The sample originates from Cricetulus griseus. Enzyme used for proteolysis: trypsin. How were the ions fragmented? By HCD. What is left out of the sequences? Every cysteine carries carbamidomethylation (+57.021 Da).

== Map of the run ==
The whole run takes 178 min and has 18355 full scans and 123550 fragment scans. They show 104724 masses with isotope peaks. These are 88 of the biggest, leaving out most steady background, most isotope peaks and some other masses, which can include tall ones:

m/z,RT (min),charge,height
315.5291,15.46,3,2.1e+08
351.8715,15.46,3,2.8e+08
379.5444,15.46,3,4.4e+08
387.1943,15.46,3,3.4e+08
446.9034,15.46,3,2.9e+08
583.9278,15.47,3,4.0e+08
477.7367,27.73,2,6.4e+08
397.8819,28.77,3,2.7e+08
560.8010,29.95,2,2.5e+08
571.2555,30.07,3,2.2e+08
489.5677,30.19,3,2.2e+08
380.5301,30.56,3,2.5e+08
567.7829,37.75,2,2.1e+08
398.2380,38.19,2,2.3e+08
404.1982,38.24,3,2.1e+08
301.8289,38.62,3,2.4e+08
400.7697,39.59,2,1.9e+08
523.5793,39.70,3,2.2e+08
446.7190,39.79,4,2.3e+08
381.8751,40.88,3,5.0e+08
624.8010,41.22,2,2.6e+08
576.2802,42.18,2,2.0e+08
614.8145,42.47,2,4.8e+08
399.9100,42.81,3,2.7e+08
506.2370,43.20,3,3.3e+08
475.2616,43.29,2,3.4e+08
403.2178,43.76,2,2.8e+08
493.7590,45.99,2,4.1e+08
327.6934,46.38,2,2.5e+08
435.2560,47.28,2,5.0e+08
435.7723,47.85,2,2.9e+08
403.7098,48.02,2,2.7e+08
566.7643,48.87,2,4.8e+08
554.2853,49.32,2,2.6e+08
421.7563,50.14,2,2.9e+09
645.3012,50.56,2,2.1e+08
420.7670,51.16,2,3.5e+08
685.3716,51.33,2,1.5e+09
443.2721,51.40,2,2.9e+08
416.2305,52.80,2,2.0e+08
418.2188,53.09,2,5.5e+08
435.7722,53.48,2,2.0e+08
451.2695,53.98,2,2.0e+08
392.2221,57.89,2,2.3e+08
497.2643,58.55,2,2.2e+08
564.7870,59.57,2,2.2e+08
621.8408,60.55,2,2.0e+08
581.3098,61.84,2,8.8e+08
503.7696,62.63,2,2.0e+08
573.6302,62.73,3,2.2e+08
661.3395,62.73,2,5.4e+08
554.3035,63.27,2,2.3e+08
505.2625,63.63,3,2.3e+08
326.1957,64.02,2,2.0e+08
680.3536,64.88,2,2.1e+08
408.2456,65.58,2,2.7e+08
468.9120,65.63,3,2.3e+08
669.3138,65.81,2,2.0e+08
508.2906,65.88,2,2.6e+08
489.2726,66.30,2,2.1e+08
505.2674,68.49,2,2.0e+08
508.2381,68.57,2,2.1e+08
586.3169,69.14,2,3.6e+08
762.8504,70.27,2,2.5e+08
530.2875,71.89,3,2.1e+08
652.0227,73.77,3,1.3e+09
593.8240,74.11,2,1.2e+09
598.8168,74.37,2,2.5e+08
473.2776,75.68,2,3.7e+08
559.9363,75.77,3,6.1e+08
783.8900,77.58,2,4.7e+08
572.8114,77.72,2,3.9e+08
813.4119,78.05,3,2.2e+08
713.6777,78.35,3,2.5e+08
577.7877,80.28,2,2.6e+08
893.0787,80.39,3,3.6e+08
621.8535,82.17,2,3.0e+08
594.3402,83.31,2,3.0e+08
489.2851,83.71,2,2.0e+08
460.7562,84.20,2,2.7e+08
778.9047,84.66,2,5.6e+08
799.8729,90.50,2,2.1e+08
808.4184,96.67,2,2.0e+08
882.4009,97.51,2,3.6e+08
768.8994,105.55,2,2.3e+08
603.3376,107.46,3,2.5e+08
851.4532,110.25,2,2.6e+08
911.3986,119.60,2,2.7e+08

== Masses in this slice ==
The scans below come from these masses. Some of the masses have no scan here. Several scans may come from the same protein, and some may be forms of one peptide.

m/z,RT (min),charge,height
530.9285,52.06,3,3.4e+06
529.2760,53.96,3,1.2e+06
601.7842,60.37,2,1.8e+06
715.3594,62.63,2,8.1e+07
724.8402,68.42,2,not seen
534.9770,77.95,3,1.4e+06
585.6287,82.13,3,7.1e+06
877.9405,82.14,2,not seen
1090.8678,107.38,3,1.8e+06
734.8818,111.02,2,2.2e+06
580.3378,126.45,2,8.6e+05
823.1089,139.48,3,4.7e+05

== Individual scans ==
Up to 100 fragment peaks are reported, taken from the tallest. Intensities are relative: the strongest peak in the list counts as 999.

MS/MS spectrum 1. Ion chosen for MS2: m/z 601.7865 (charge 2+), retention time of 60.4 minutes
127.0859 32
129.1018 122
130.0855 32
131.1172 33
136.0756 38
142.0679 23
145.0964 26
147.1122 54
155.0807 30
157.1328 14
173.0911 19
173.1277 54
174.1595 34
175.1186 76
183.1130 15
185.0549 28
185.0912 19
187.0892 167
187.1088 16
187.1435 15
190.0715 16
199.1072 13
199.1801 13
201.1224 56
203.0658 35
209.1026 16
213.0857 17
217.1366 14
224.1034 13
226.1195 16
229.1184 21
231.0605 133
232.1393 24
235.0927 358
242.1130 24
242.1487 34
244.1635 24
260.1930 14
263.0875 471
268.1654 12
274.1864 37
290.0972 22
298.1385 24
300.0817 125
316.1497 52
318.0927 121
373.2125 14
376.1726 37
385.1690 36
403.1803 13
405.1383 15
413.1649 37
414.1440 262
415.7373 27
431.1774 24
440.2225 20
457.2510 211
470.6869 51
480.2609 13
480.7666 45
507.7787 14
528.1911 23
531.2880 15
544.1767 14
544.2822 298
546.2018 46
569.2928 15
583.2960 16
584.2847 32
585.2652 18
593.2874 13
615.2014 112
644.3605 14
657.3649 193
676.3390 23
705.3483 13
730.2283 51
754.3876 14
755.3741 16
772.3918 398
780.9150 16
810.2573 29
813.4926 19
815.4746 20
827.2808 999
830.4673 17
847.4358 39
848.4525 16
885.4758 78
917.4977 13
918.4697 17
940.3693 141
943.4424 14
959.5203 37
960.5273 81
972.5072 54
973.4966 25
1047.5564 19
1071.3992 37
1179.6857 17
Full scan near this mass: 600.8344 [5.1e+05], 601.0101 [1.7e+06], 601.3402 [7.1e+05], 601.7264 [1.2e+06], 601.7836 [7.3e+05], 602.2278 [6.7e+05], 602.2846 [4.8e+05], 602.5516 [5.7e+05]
Peak identities: 175.1186 (y(1)); 203.0658 (a(2)); 231.0605 (b(2)); 232.1393 (y(2)); 290.0972 (a(3)); 298.1385 (DSL-H2O internal); 300.0817 (b(3)-H2O); 316.1497 (DSL internal); 318.0927 (b(3)); 403.1803 (a(4)); 413.1649 (b(4)-H2O); 431.1774 (b(4)); 440.2225 (y(4)-NH3); 457.2510 (y(4)); 528.1911 (b(5)-H2O); 544.2822 (y(5)); 546.2018 (b(5)); 657.3649 (y(6)); 754.3876 (y(7)-H2O); 772.3918 (y(7)); 885.4758 (y(8)); 972.5072 (y(9))
Rank 1: DDSLDLSPQGR (very strong, 99%)
Source protein: E3 ubiquitin-protein ligase (Trip12, A0A9J7F7Q9)

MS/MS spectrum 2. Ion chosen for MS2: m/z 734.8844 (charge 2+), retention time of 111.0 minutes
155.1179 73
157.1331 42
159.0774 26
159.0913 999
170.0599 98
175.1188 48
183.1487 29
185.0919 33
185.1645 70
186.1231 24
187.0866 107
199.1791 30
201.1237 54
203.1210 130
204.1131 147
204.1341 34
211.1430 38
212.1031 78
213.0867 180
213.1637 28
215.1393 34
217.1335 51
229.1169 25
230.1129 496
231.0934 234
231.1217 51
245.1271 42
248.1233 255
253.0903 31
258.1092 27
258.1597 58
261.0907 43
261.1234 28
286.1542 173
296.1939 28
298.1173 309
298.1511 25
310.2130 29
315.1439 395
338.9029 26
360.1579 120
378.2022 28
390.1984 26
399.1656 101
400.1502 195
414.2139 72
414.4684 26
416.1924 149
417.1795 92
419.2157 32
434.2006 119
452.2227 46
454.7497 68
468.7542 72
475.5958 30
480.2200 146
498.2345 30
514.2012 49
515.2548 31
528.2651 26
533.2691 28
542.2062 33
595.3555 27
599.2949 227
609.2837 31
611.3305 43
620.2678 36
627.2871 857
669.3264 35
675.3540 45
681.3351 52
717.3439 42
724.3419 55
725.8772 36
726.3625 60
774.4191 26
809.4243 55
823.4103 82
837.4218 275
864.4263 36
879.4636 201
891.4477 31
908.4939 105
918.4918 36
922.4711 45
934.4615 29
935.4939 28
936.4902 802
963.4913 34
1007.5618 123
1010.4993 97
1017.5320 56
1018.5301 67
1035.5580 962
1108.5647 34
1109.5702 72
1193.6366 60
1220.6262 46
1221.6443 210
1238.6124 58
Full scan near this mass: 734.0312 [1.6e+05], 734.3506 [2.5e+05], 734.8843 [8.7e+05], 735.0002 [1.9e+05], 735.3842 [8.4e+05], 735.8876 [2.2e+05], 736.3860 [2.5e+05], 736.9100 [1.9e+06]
Peak identities: 159.0913 (imm(W)); 183.1487 (PL-CO internal); 211.1430 (PL internal); 217.1335 (FP-CO internal); 230.1129 (y(2)-H2O); 231.0934 (y(2)-NH3); 245.1271 (FP internal); 248.1233 (y(2)); 253.0903 (DH internal); 258.1597 (VW-CO internal); 286.1542 (VW internal); 310.2130 (PLV internal); 315.1439 (WQ internal); 414.2139 (VWQ internal); 416.1924 (y(3)-H2O); 417.1795 (y(3)-NH3); 419.2157 (b(7)(2+)); 434.2006 (y(3)); 452.2227 (a(4)); 468.7542 (b(8)(2+)); 480.2200 (b(4)); 514.2012 (NDHF internal); 515.2548 (y(4)-H2O); 533.2691 (y(4)); 595.3555 (PLVVW internal); 599.2949 (a(5)); 609.2837 (b(5)-H2O); 611.3305 (b(10)(2+)); 627.2871 (b(5)); 669.3264 (y(11)-H2O(2+)); 675.3540 (b(11)(2+)); 724.3419 (b(6)); 725.8772 (prec-H2O(2+)); 726.3625 (prec-NH3(2+)); 809.4243 (a(7)); 837.4218 (b(7)); 908.4939 (a(8)); 918.4918 (b(8)-H2O); 936.4902 (b(8)); 1007.5618 (a(9)); 1018.5301 (b(9)-NH3); 1035.5580 (b(9)); 1109.5702 (y(9)-NH3); 1193.6366 (a(10)); 1221.6443 (b(10))
Rank 1: LNDHFPLVVWQT (very strong, 99%)
Source protein: Fumarate hydratase, mitochondrial (Fh, G3H6M5)

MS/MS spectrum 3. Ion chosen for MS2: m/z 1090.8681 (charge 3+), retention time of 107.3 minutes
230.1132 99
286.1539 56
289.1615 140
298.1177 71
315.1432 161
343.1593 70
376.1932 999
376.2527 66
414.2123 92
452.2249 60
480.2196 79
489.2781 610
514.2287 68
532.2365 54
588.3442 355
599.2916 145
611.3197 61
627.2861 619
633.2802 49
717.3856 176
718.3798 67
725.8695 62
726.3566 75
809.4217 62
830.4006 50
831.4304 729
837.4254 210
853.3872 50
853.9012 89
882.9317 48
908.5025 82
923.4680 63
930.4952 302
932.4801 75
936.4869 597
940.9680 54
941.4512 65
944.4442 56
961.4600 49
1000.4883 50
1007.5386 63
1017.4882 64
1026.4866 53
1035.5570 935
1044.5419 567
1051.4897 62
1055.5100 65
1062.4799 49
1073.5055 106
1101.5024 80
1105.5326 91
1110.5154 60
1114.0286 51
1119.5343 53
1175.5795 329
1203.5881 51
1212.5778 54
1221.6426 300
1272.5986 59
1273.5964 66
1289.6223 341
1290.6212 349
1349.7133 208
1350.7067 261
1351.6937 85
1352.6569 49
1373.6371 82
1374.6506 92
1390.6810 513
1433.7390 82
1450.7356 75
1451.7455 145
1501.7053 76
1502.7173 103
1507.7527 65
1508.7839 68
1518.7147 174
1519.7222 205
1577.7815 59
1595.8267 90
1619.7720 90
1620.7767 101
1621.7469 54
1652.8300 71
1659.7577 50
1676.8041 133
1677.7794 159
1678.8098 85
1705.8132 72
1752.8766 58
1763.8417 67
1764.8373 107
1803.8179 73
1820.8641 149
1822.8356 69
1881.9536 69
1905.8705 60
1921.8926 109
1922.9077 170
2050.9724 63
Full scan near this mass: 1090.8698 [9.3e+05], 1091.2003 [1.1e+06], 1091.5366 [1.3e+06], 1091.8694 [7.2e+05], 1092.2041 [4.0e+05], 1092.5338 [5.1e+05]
Against scan 2, the neutral mass is about 1801.83 Da heavier. The peaks in common include scan 2's b(4), b(5), b(7), b(8), b(9), b(10) and b(10)(2+).
Peak identities: 230.1132 (QT internal); 286.1539 (VW internal); 289.1615 (y(2)); 315.1432 (WQ internal); 343.1593 (b(3)); 376.1932 (y(3)); 414.2123 (VWQ internal); 452.2249 (a(4)); 480.2196 (b(4)); 489.2781 (y(4)); 588.3442 (y(5)); 599.2916 (a(5)); 611.3197 (b(10)(2+)); 627.2861 (b(5)); 717.3856 (y(6)); 725.8695 (b(12)(2+)); 830.4006 (y(15)-NH3(2+)); 831.4304 (y(7)); 837.4254 (b(7)); 930.4952 (y(8)); 936.4869 (b(8)); 940.9680 (b(17)(2+)); 961.4600 (y(18)(2+)); 1035.5570 (b(9)); 1044.5419 (y(9)); 1105.5326 (b(20)-NH3(2+)); 1114.0286 (b(20)(2+)); 1175.5795 (y(10)); 1221.6426 (b(10)); 1272.5986 (y(11)-NH3); 1273.5964 (y(11)-NH3 isotope); 1289.6223 (y(11)); 1290.6212 (y(11) isotope); 1349.7133 (b(11)); 1350.7067 (b(11) isotope); 1373.6371 (y(12)-NH3); 1374.6506 (y(12)-NH3 isotope); 1390.6810 (y(12)); 1433.7390 (b(12)-NH3); 1450.7356 (b(12)); 1501.7053 (y(13)-NH3); 1502.7173 (y(13)-NH3 isotope); 1507.7527 (b(13)); 1518.7147 (y(13)); 1519.7222 (y(13) isotope); 1577.7815 (b(14)-NH3); 1619.7720 (y(14)); 1620.7767 (y(14) isotope); 1659.7577 (y(15)-NH3); 1676.8041 (y(15)); 1752.8766 (b(16)); 1763.8417 (y(16)); 1764.8373 (y(16) isotope); 1803.8179 (y(17)-NH3); 1820.8641 (y(17)); 1921.8926 (y(18)); 1922.9077 (y(18) isotope)
Rank 1: LNDHFPLVVWQTGSGTQTNMNVNEVISNR (very strong, 99%)
Source protein: Fumarate hydratase, mitochondrial (Fh, G3H6M5)

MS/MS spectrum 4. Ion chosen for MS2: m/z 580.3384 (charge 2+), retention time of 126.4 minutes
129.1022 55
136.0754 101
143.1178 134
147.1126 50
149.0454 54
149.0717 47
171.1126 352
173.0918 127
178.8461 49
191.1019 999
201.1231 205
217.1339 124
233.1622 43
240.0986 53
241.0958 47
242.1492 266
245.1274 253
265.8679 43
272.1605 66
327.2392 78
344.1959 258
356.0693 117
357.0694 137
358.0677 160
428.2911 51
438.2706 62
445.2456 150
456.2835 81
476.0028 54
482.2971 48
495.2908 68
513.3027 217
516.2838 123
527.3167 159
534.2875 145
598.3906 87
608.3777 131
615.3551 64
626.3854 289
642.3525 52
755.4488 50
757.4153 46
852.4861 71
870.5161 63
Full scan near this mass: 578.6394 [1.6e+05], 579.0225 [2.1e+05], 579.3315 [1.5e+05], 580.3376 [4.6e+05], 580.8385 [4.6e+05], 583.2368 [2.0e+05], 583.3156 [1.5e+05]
Peak identities: 143.1178 (a(2)); 171.1126 (b(2)); 173.0918 (y(2)-H2O); 191.1019 (y(2)); 201.1231 (VT internal); 217.1339 (PF-CO internal); 242.1492 (b(3)); 245.1274 (PF internal); 272.1605 (y(3)-H2O); 344.1959 (PFV internal); 438.2706 (b(5)-H2O); 445.2456 (PFVT internal); 456.2835 (b(5)); 495.2908 (b(6)-H2O); 513.3027 (b(6)); 516.2838 (y(5)-H2O); 534.2875 (y(5)); 598.3906 (a(7)); 608.3777 (b(7)-H2O); 626.3854 (b(7))
Rank 1: VAALTGLPFVTA (very strong, 99%)
Source protein: Fumarate hydratase, mitochondrial (Fh, G3H6M5)

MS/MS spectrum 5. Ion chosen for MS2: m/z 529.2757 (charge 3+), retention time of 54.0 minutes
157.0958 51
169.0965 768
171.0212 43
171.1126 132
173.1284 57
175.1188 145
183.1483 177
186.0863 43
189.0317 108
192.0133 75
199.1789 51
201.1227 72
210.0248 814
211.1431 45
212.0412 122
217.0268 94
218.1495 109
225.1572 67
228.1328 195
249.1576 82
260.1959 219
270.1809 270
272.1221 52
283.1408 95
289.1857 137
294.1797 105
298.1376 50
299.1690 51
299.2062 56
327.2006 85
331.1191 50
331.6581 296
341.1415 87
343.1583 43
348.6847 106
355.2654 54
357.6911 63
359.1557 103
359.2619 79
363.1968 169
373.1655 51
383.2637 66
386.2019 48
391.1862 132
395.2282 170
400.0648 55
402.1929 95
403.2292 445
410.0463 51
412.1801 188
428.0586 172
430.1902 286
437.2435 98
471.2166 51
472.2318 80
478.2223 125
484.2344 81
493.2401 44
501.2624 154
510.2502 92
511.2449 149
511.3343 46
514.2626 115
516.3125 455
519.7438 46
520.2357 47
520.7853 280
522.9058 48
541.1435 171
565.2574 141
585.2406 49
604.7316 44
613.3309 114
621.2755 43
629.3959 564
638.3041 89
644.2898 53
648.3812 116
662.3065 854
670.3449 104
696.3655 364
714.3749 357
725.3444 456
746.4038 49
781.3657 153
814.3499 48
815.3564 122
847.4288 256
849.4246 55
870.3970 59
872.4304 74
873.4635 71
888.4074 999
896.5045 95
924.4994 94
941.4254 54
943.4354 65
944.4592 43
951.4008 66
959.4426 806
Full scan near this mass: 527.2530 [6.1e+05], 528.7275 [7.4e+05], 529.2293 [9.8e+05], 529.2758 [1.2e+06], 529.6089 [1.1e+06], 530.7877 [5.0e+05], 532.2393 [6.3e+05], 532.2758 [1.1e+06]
Peak identities: 175.1188 (y(1)); 331.6581 (y(6)(2+)); 348.6847 (b(6)-H2O(2+)); 357.6911 (b(6)(2+)); 363.1968 (y(3)); 478.2223 (y(4)); 514.2626 (b(4)); 565.2574 (y(5)); 613.3309 (b(5)); 644.2898 (y(6)-H2O); 662.3065 (y(6)); 696.3655 (b(6)-H2O); 714.3749 (b(6)); 872.4304 (y(8)); 924.4994 (b(8))
Rank 1: RIEDVTPIPSDSTR (very strong, 99%)
Source protein: Small ribosomal subunit protein uS11 (RPS14, P62265)

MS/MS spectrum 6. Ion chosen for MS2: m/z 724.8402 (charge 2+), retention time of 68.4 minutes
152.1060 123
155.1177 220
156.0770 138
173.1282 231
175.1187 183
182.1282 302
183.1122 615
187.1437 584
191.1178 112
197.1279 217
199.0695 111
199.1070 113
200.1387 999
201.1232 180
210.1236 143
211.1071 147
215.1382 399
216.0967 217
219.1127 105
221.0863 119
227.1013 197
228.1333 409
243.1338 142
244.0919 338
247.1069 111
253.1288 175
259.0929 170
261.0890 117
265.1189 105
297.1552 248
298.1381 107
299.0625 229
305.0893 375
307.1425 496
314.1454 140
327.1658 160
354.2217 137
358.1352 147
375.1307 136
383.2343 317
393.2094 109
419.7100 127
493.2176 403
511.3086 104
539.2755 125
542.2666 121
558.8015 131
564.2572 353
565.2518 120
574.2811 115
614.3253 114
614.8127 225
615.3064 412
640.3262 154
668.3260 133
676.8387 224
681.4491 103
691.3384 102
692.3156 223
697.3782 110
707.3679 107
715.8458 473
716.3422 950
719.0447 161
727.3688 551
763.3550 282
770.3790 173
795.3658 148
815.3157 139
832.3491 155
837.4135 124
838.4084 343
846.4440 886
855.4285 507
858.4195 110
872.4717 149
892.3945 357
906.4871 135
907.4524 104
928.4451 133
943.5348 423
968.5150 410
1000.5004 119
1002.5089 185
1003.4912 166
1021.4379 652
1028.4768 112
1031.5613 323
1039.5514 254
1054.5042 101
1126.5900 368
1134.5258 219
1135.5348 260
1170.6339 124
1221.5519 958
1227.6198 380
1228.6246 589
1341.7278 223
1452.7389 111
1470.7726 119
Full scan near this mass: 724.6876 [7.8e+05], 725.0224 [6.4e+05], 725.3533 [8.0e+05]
Peak identities: 200.1387 (a(2)); 210.1236 (b(2)-H2O); 211.1071 (b(2)-NH3); 228.1333 (b(2)); 297.1552 (b(3)-H2O); 298.1381 (b(3)-NH3); 307.1425 (y(2)); 493.2176 (y(3)); 539.2755 (b(5)-H2O); 564.2572 (y(4)); 668.3260 (b(6)-H2O); 692.3156 (y(5)); 763.3550 (y(6)); 892.3945 (y(7)); 1021.4379 (y(8)); 1134.5258 (y(9)); 1135.5348 (y(9) isotope); 1221.5519 (y(10))
Rank 1: QVSIEEAQAWCK (very strong, 99%)
Source protein: small monomeric GTPase (Rab9a, G3I185)

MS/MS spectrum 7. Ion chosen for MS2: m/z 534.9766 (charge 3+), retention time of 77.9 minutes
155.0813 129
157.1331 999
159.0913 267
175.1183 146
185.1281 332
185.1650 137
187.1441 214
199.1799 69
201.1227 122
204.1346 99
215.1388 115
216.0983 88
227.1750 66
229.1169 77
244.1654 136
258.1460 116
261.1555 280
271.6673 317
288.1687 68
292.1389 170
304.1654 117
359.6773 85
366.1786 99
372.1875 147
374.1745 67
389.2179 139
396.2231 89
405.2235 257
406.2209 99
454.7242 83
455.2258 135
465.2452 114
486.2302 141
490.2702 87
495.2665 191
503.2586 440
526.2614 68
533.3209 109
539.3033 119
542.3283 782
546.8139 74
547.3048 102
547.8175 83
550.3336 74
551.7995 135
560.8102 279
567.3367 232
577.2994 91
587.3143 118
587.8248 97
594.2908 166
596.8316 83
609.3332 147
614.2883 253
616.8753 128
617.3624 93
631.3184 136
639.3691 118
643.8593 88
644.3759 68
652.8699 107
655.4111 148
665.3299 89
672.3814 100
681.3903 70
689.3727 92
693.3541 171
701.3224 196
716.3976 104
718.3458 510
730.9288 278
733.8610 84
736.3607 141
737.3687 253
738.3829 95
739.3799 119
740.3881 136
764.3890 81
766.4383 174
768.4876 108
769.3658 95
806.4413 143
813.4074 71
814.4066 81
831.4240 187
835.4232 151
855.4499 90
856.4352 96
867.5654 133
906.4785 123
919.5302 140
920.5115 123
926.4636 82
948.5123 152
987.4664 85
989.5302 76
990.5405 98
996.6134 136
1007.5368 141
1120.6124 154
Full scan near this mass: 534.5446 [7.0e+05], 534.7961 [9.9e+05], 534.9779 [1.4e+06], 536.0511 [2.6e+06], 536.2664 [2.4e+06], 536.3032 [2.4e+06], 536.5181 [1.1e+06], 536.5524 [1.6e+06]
Peak identities: 258.1460 (y(2)-NH3); 271.6673 (y(5)(2+)); 304.1654 (b(6)(2+)); 359.6773 (b(7)-H2O(2+)); 366.1786 (EVH internal); 396.2231 (PGLQ internal); 465.2452 (VEVH internal); 542.3283 (y(5)); 567.3367 (y(10)(2+)); 616.8753 (y(11)(2+)); 655.4111 (y(6)); 672.3814 (y(12)-H2O(2+)); 681.3903 (y(12)(2+)); 718.3458 (b(7)-H2O); 730.9288 (y(13)(2+)); 736.3607 (b(7)); 766.4383 (y(14)(2+)); 768.4876 (y(7)); 835.4232 (b(8)); 867.5654 (y(8)); 920.5115 (a(9)); 948.5123 (b(9)); 996.6134 (y(9))
Rank 1: AAVEVHEVLLPGLQK (very strong, 99%)
Source protein: Fumarate hydratase, mitochondrial (Fh, G3H6M5)

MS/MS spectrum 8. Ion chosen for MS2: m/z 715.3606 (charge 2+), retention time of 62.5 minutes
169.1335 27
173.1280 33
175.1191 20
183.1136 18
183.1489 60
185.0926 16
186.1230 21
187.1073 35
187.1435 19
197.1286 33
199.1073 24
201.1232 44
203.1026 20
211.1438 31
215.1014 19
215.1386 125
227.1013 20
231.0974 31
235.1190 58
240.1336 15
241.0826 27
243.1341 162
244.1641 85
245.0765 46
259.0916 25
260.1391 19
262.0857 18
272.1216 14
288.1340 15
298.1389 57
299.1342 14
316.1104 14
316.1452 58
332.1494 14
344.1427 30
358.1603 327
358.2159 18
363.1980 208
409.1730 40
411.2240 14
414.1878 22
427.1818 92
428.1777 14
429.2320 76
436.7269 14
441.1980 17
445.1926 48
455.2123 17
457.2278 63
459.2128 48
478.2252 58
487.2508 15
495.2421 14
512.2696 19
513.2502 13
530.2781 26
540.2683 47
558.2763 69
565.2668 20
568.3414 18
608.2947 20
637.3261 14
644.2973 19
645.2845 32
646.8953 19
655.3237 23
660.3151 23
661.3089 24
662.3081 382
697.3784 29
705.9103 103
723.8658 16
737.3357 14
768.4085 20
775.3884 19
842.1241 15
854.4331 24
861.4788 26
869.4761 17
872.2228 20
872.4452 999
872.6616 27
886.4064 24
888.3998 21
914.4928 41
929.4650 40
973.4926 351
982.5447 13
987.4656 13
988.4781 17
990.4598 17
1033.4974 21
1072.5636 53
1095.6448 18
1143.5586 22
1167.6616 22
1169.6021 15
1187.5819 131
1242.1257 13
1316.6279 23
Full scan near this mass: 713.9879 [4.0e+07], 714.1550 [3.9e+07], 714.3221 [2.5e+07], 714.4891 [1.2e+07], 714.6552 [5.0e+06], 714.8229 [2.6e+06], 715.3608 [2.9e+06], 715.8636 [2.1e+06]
Against scan 5, this peptide measures about 156.10 Da lighter. Recurring here: that scan's y(1), y(3), y(4), y(6) and y(8). Shifted by that mass: scan 5's b(4) to 358.1603 (b(3) here), b(5) to 457.2278 (b(4) here), b(6) to 558.2763 (b(5) here), b(8) to 768.4085 (b(7) here).
Peak identities: 173.1280 (VT-CO internal); 175.1191 (y(1)); 183.1136 (VT-H2O internal); 183.1489 (PI-CO internal); 185.0926 (PS internal); 187.1073 (DV-CO internal); 199.1073 (TP internal); 201.1232 (VT internal); 211.1438 (PI internal); 215.1014 (DV internal); 215.1386 (a(2)); 243.1341 (b(2)); 245.0765 (ED internal); 344.1427 (EDV internal); 358.1603 (b(3)); 363.1980 (y(3)); 429.2320 (a(4)); 436.7269 (y(8)(2+)); 445.1926 (EDVT internal); 457.2278 (b(4)); 478.2252 (y(4)); 487.2508 (y(9)(2+)); 530.2781 (a(5)); 540.2683 (b(5)-H2O); 558.2763 (b(5)); 637.3261 (b(6)-H2O); 644.2973 (y(6)-H2O); 645.2845 (y(6)-NH3); 655.3237 (b(6)); 662.3081 (y(6)); 768.4085 (b(7)); 775.3884 (y(7)); 854.4331 (y(8)-H2O); 872.4452 (y(8)); 973.4926 (y(9)); 1072.5636 (y(10)); 1187.5819 (y(11)); 1316.6279 (y(12))
Rank 1: IEDVTPIPSDSTR (very strong, 99%)
Source protein: Small ribosomal subunit protein uS11 (RPS14, P62265)

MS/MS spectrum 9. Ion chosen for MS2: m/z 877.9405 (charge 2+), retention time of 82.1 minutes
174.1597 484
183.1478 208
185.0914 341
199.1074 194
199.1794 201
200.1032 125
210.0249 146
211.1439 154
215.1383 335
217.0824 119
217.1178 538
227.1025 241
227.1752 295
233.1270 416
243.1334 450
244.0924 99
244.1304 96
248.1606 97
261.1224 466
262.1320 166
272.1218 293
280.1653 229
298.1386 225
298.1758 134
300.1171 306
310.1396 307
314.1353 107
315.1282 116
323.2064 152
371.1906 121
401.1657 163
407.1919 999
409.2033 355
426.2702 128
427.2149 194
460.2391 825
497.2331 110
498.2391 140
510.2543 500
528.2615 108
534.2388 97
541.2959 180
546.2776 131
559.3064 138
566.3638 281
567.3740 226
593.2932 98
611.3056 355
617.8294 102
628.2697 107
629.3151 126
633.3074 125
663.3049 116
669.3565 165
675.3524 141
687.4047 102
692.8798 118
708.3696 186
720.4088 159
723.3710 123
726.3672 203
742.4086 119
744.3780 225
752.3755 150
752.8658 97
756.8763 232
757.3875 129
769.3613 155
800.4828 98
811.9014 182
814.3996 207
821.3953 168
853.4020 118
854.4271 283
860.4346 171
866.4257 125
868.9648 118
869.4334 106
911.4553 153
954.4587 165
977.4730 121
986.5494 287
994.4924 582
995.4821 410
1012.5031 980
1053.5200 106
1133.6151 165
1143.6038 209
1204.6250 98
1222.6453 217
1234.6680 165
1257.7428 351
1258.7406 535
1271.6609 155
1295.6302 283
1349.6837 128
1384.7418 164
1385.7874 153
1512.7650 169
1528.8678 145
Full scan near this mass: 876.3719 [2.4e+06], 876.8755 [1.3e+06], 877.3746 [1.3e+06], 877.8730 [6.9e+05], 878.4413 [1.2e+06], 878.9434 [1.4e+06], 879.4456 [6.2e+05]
Peak identities: 215.1383 (a(2)); 243.1334 (b(2)); 244.1304 (y(2)-H2O); 460.2391 (y(4)); 541.2959 (y(5)-H2O); 559.3064 (y(5)); 617.8294 (y(11)(2+)); 675.3524 (y(12)(2+)); 687.4047 (y(6)); 756.8763 (y(13)(2+)); 800.4828 (y(7)); 821.3953 (y(14)(2+)); 869.4334 (prec-NH3(2+)); 986.5494 (y(9)); 1133.6151 (y(10)); 1234.6680 (y(11)); 1295.6302 (b(11)); 1349.6837 (y(12)); 1512.7650 (y(13))
Rank 1: IEYDTFGELKVPTDK (very strong, 99%)
Source protein: Fumarate hydratase, mitochondrial (Fh, G3H6M5)

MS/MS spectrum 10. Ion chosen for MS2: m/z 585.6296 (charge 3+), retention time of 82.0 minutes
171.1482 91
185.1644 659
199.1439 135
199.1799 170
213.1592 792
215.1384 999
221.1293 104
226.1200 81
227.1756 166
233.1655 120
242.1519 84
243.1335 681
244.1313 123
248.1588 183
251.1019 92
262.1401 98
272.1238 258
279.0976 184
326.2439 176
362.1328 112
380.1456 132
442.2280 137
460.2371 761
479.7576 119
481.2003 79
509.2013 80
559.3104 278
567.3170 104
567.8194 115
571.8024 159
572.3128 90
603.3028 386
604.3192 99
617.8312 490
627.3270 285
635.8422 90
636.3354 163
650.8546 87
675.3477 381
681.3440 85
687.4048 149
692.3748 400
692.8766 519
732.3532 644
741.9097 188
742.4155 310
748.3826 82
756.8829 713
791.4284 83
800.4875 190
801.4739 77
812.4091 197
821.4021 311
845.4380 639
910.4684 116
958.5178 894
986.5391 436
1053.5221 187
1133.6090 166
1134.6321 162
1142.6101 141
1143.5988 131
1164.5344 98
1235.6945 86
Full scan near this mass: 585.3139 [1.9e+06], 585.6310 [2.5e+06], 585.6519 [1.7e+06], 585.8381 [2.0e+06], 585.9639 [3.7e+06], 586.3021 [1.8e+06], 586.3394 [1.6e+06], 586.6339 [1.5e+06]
The same neutral mass as scan 9, at another charge and at about the same time. Shared peaks include that scan's y(6), y(7), y(9), y(10), y(11)(2+), y(12)(2+), y(13)(2+) and y(14)(2+).
Peak identities: 215.1384 (a(2)); 243.1335 (b(2)); 244.1313 (y(2)-H2O); 262.1401 (y(2)); 362.1328 (YDT-H2O internal); 380.1456 (YDT internal); 442.2280 (y(4)-H2O); 460.2371 (y(4)); 559.3104 (y(5)); 567.3170 (y(10)(2+)); 567.8194 (y(10)(2+) isotope); 617.8312 (y(11)(2+)); 675.3477 (y(12)(2+)); 687.4048 (y(6)); 748.3826 (y(13)-NH3(2+)); 756.8829 (y(13)(2+)); 800.4875 (y(7)); 812.4091 (y(14)-H2O(2+)); 821.4021 (y(14)(2+)); 986.5391 (y(9)); 1133.6090 (y(10))
Rank 1: IEYDTFGELKVPTDK (very strong, 99%)
Source protein: Fumarate hydratase, mitochondrial (Fh, G3H6M5)
Looks chimeric with: LVILEGELER (2+), giving 213.1592 (b(2)); 326.2439 (b(3)); 732.3532 (y(6)); 845.4380 (y(7)); 958.5178 (y(8))

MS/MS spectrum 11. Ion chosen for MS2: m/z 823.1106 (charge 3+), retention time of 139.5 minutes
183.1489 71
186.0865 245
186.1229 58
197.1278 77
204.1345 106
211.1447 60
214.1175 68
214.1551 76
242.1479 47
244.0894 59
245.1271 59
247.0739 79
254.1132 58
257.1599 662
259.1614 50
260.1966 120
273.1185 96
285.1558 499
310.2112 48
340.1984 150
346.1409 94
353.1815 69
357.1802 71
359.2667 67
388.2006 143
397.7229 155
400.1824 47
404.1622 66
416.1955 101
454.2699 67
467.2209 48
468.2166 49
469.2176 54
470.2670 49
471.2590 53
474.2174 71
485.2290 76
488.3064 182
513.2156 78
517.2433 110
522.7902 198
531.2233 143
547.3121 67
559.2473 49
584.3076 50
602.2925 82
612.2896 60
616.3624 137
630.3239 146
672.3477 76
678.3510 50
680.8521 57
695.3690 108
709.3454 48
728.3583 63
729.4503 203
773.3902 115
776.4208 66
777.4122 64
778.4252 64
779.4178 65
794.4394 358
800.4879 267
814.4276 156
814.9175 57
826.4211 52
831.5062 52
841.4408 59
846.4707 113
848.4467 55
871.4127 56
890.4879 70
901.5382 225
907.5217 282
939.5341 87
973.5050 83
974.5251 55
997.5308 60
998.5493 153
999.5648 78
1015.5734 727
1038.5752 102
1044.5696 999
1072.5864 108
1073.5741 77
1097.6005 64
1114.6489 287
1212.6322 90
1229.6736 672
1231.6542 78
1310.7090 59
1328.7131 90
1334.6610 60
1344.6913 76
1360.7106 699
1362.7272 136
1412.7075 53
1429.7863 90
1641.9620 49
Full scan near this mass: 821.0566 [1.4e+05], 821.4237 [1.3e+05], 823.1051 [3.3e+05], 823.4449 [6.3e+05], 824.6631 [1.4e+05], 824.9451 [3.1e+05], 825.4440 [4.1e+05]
Peak identities: 186.1229 (y(2)-H2O); 204.1345 (y(2)); 214.1551 (a(2)); 242.1479 (b(2)); 273.1185 (TGN internal); 285.1558 (GNI internal); 310.2112 (PLV internal); 353.1815 (b(3)-NH3); 404.1622 (MTGN internal); 467.2209 (b(4)-H2O); 468.2166 (b(4)-NH3); 485.2290 (b(4)); 522.7902 (y(9)(2+)); 547.3121 (y(5)); 678.3510 (b(6)-NH3); 695.3690 (b(6)); 728.3583 (PTWLTE internal); 776.4208 (b(7)-H2O); 777.4122 (b(7)-NH3); 794.4394 (b(7)); 846.4707 (y(7)); 890.4879 (b(8)-NH3); 907.5217 (b(8)); 1038.5752 (b(9)); 1044.5696 (y(9)); 1310.7090 (y(12)-H2O); 1328.7131 (y(12)); 1429.7863 (y(13))
Rank 1: QLQDPLVIMTGNIPTWLTELGK (very strong, 99%)
Source protein: E3 ubiquitin-protein ligase (Trip12, A0A9J7F7Q9)

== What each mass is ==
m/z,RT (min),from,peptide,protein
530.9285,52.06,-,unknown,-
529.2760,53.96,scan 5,RIEDVTPIPSDSTR,RPS14
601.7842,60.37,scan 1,DDSLDLSPQGR,Trip12
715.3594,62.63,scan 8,IEDVTPIPSDSTR,RPS14
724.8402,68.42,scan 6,QVSIEEAQAWCK,Rab9a
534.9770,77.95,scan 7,AAVEVHEVLLPGLQK,"Fumarate hydratase, mitochondrial (G3H6M5)"
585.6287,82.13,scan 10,IEYDTFGELKVPTDK,"Fumarate hydratase, mitochondrial (G3H6M5)"
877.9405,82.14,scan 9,IEYDTFGELKVPTDK,"Fumarate hydratase, mitochondrial (G3H6M5)"
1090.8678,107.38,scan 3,LNDHFPLVVWQTGSGTQTNMNVNEVISNR,"Fumarate hydratase, mitochondrial (G3H6M5)"
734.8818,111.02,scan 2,LNDHFPLVVWQT,"Fumarate hydratase, mitochondrial (G3H6M5)"
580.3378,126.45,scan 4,VAALTGLPFVTA,"Fumarate hydratase, mitochondrial (G3H6M5)"
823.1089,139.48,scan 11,QLQDPLVIMTGNIPTWLTELGK,Trip12

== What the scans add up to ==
- Scans 1 and 11: 2 peptides of E3 ubiquitin-protein ligase (Trip12, A0A9J7F7Q9). These scans cover residues 1063-1073 and 1593-1614 of its 2070 residues.
- Scans 2, 3, 4, 7, 9 and 10: 5 peptides of Fumarate hydratase, mitochondrial (Fh, G3H6M5). These scans cover residues 49-63, 129-157, 196-210 and 294-305 of its 507 residues.
- Scans 5 and 8: 2 peptides of Small ribosomal subunit protein uS11 (RPS14, P62265). These scans cover residues 128-141 of its 151 residues.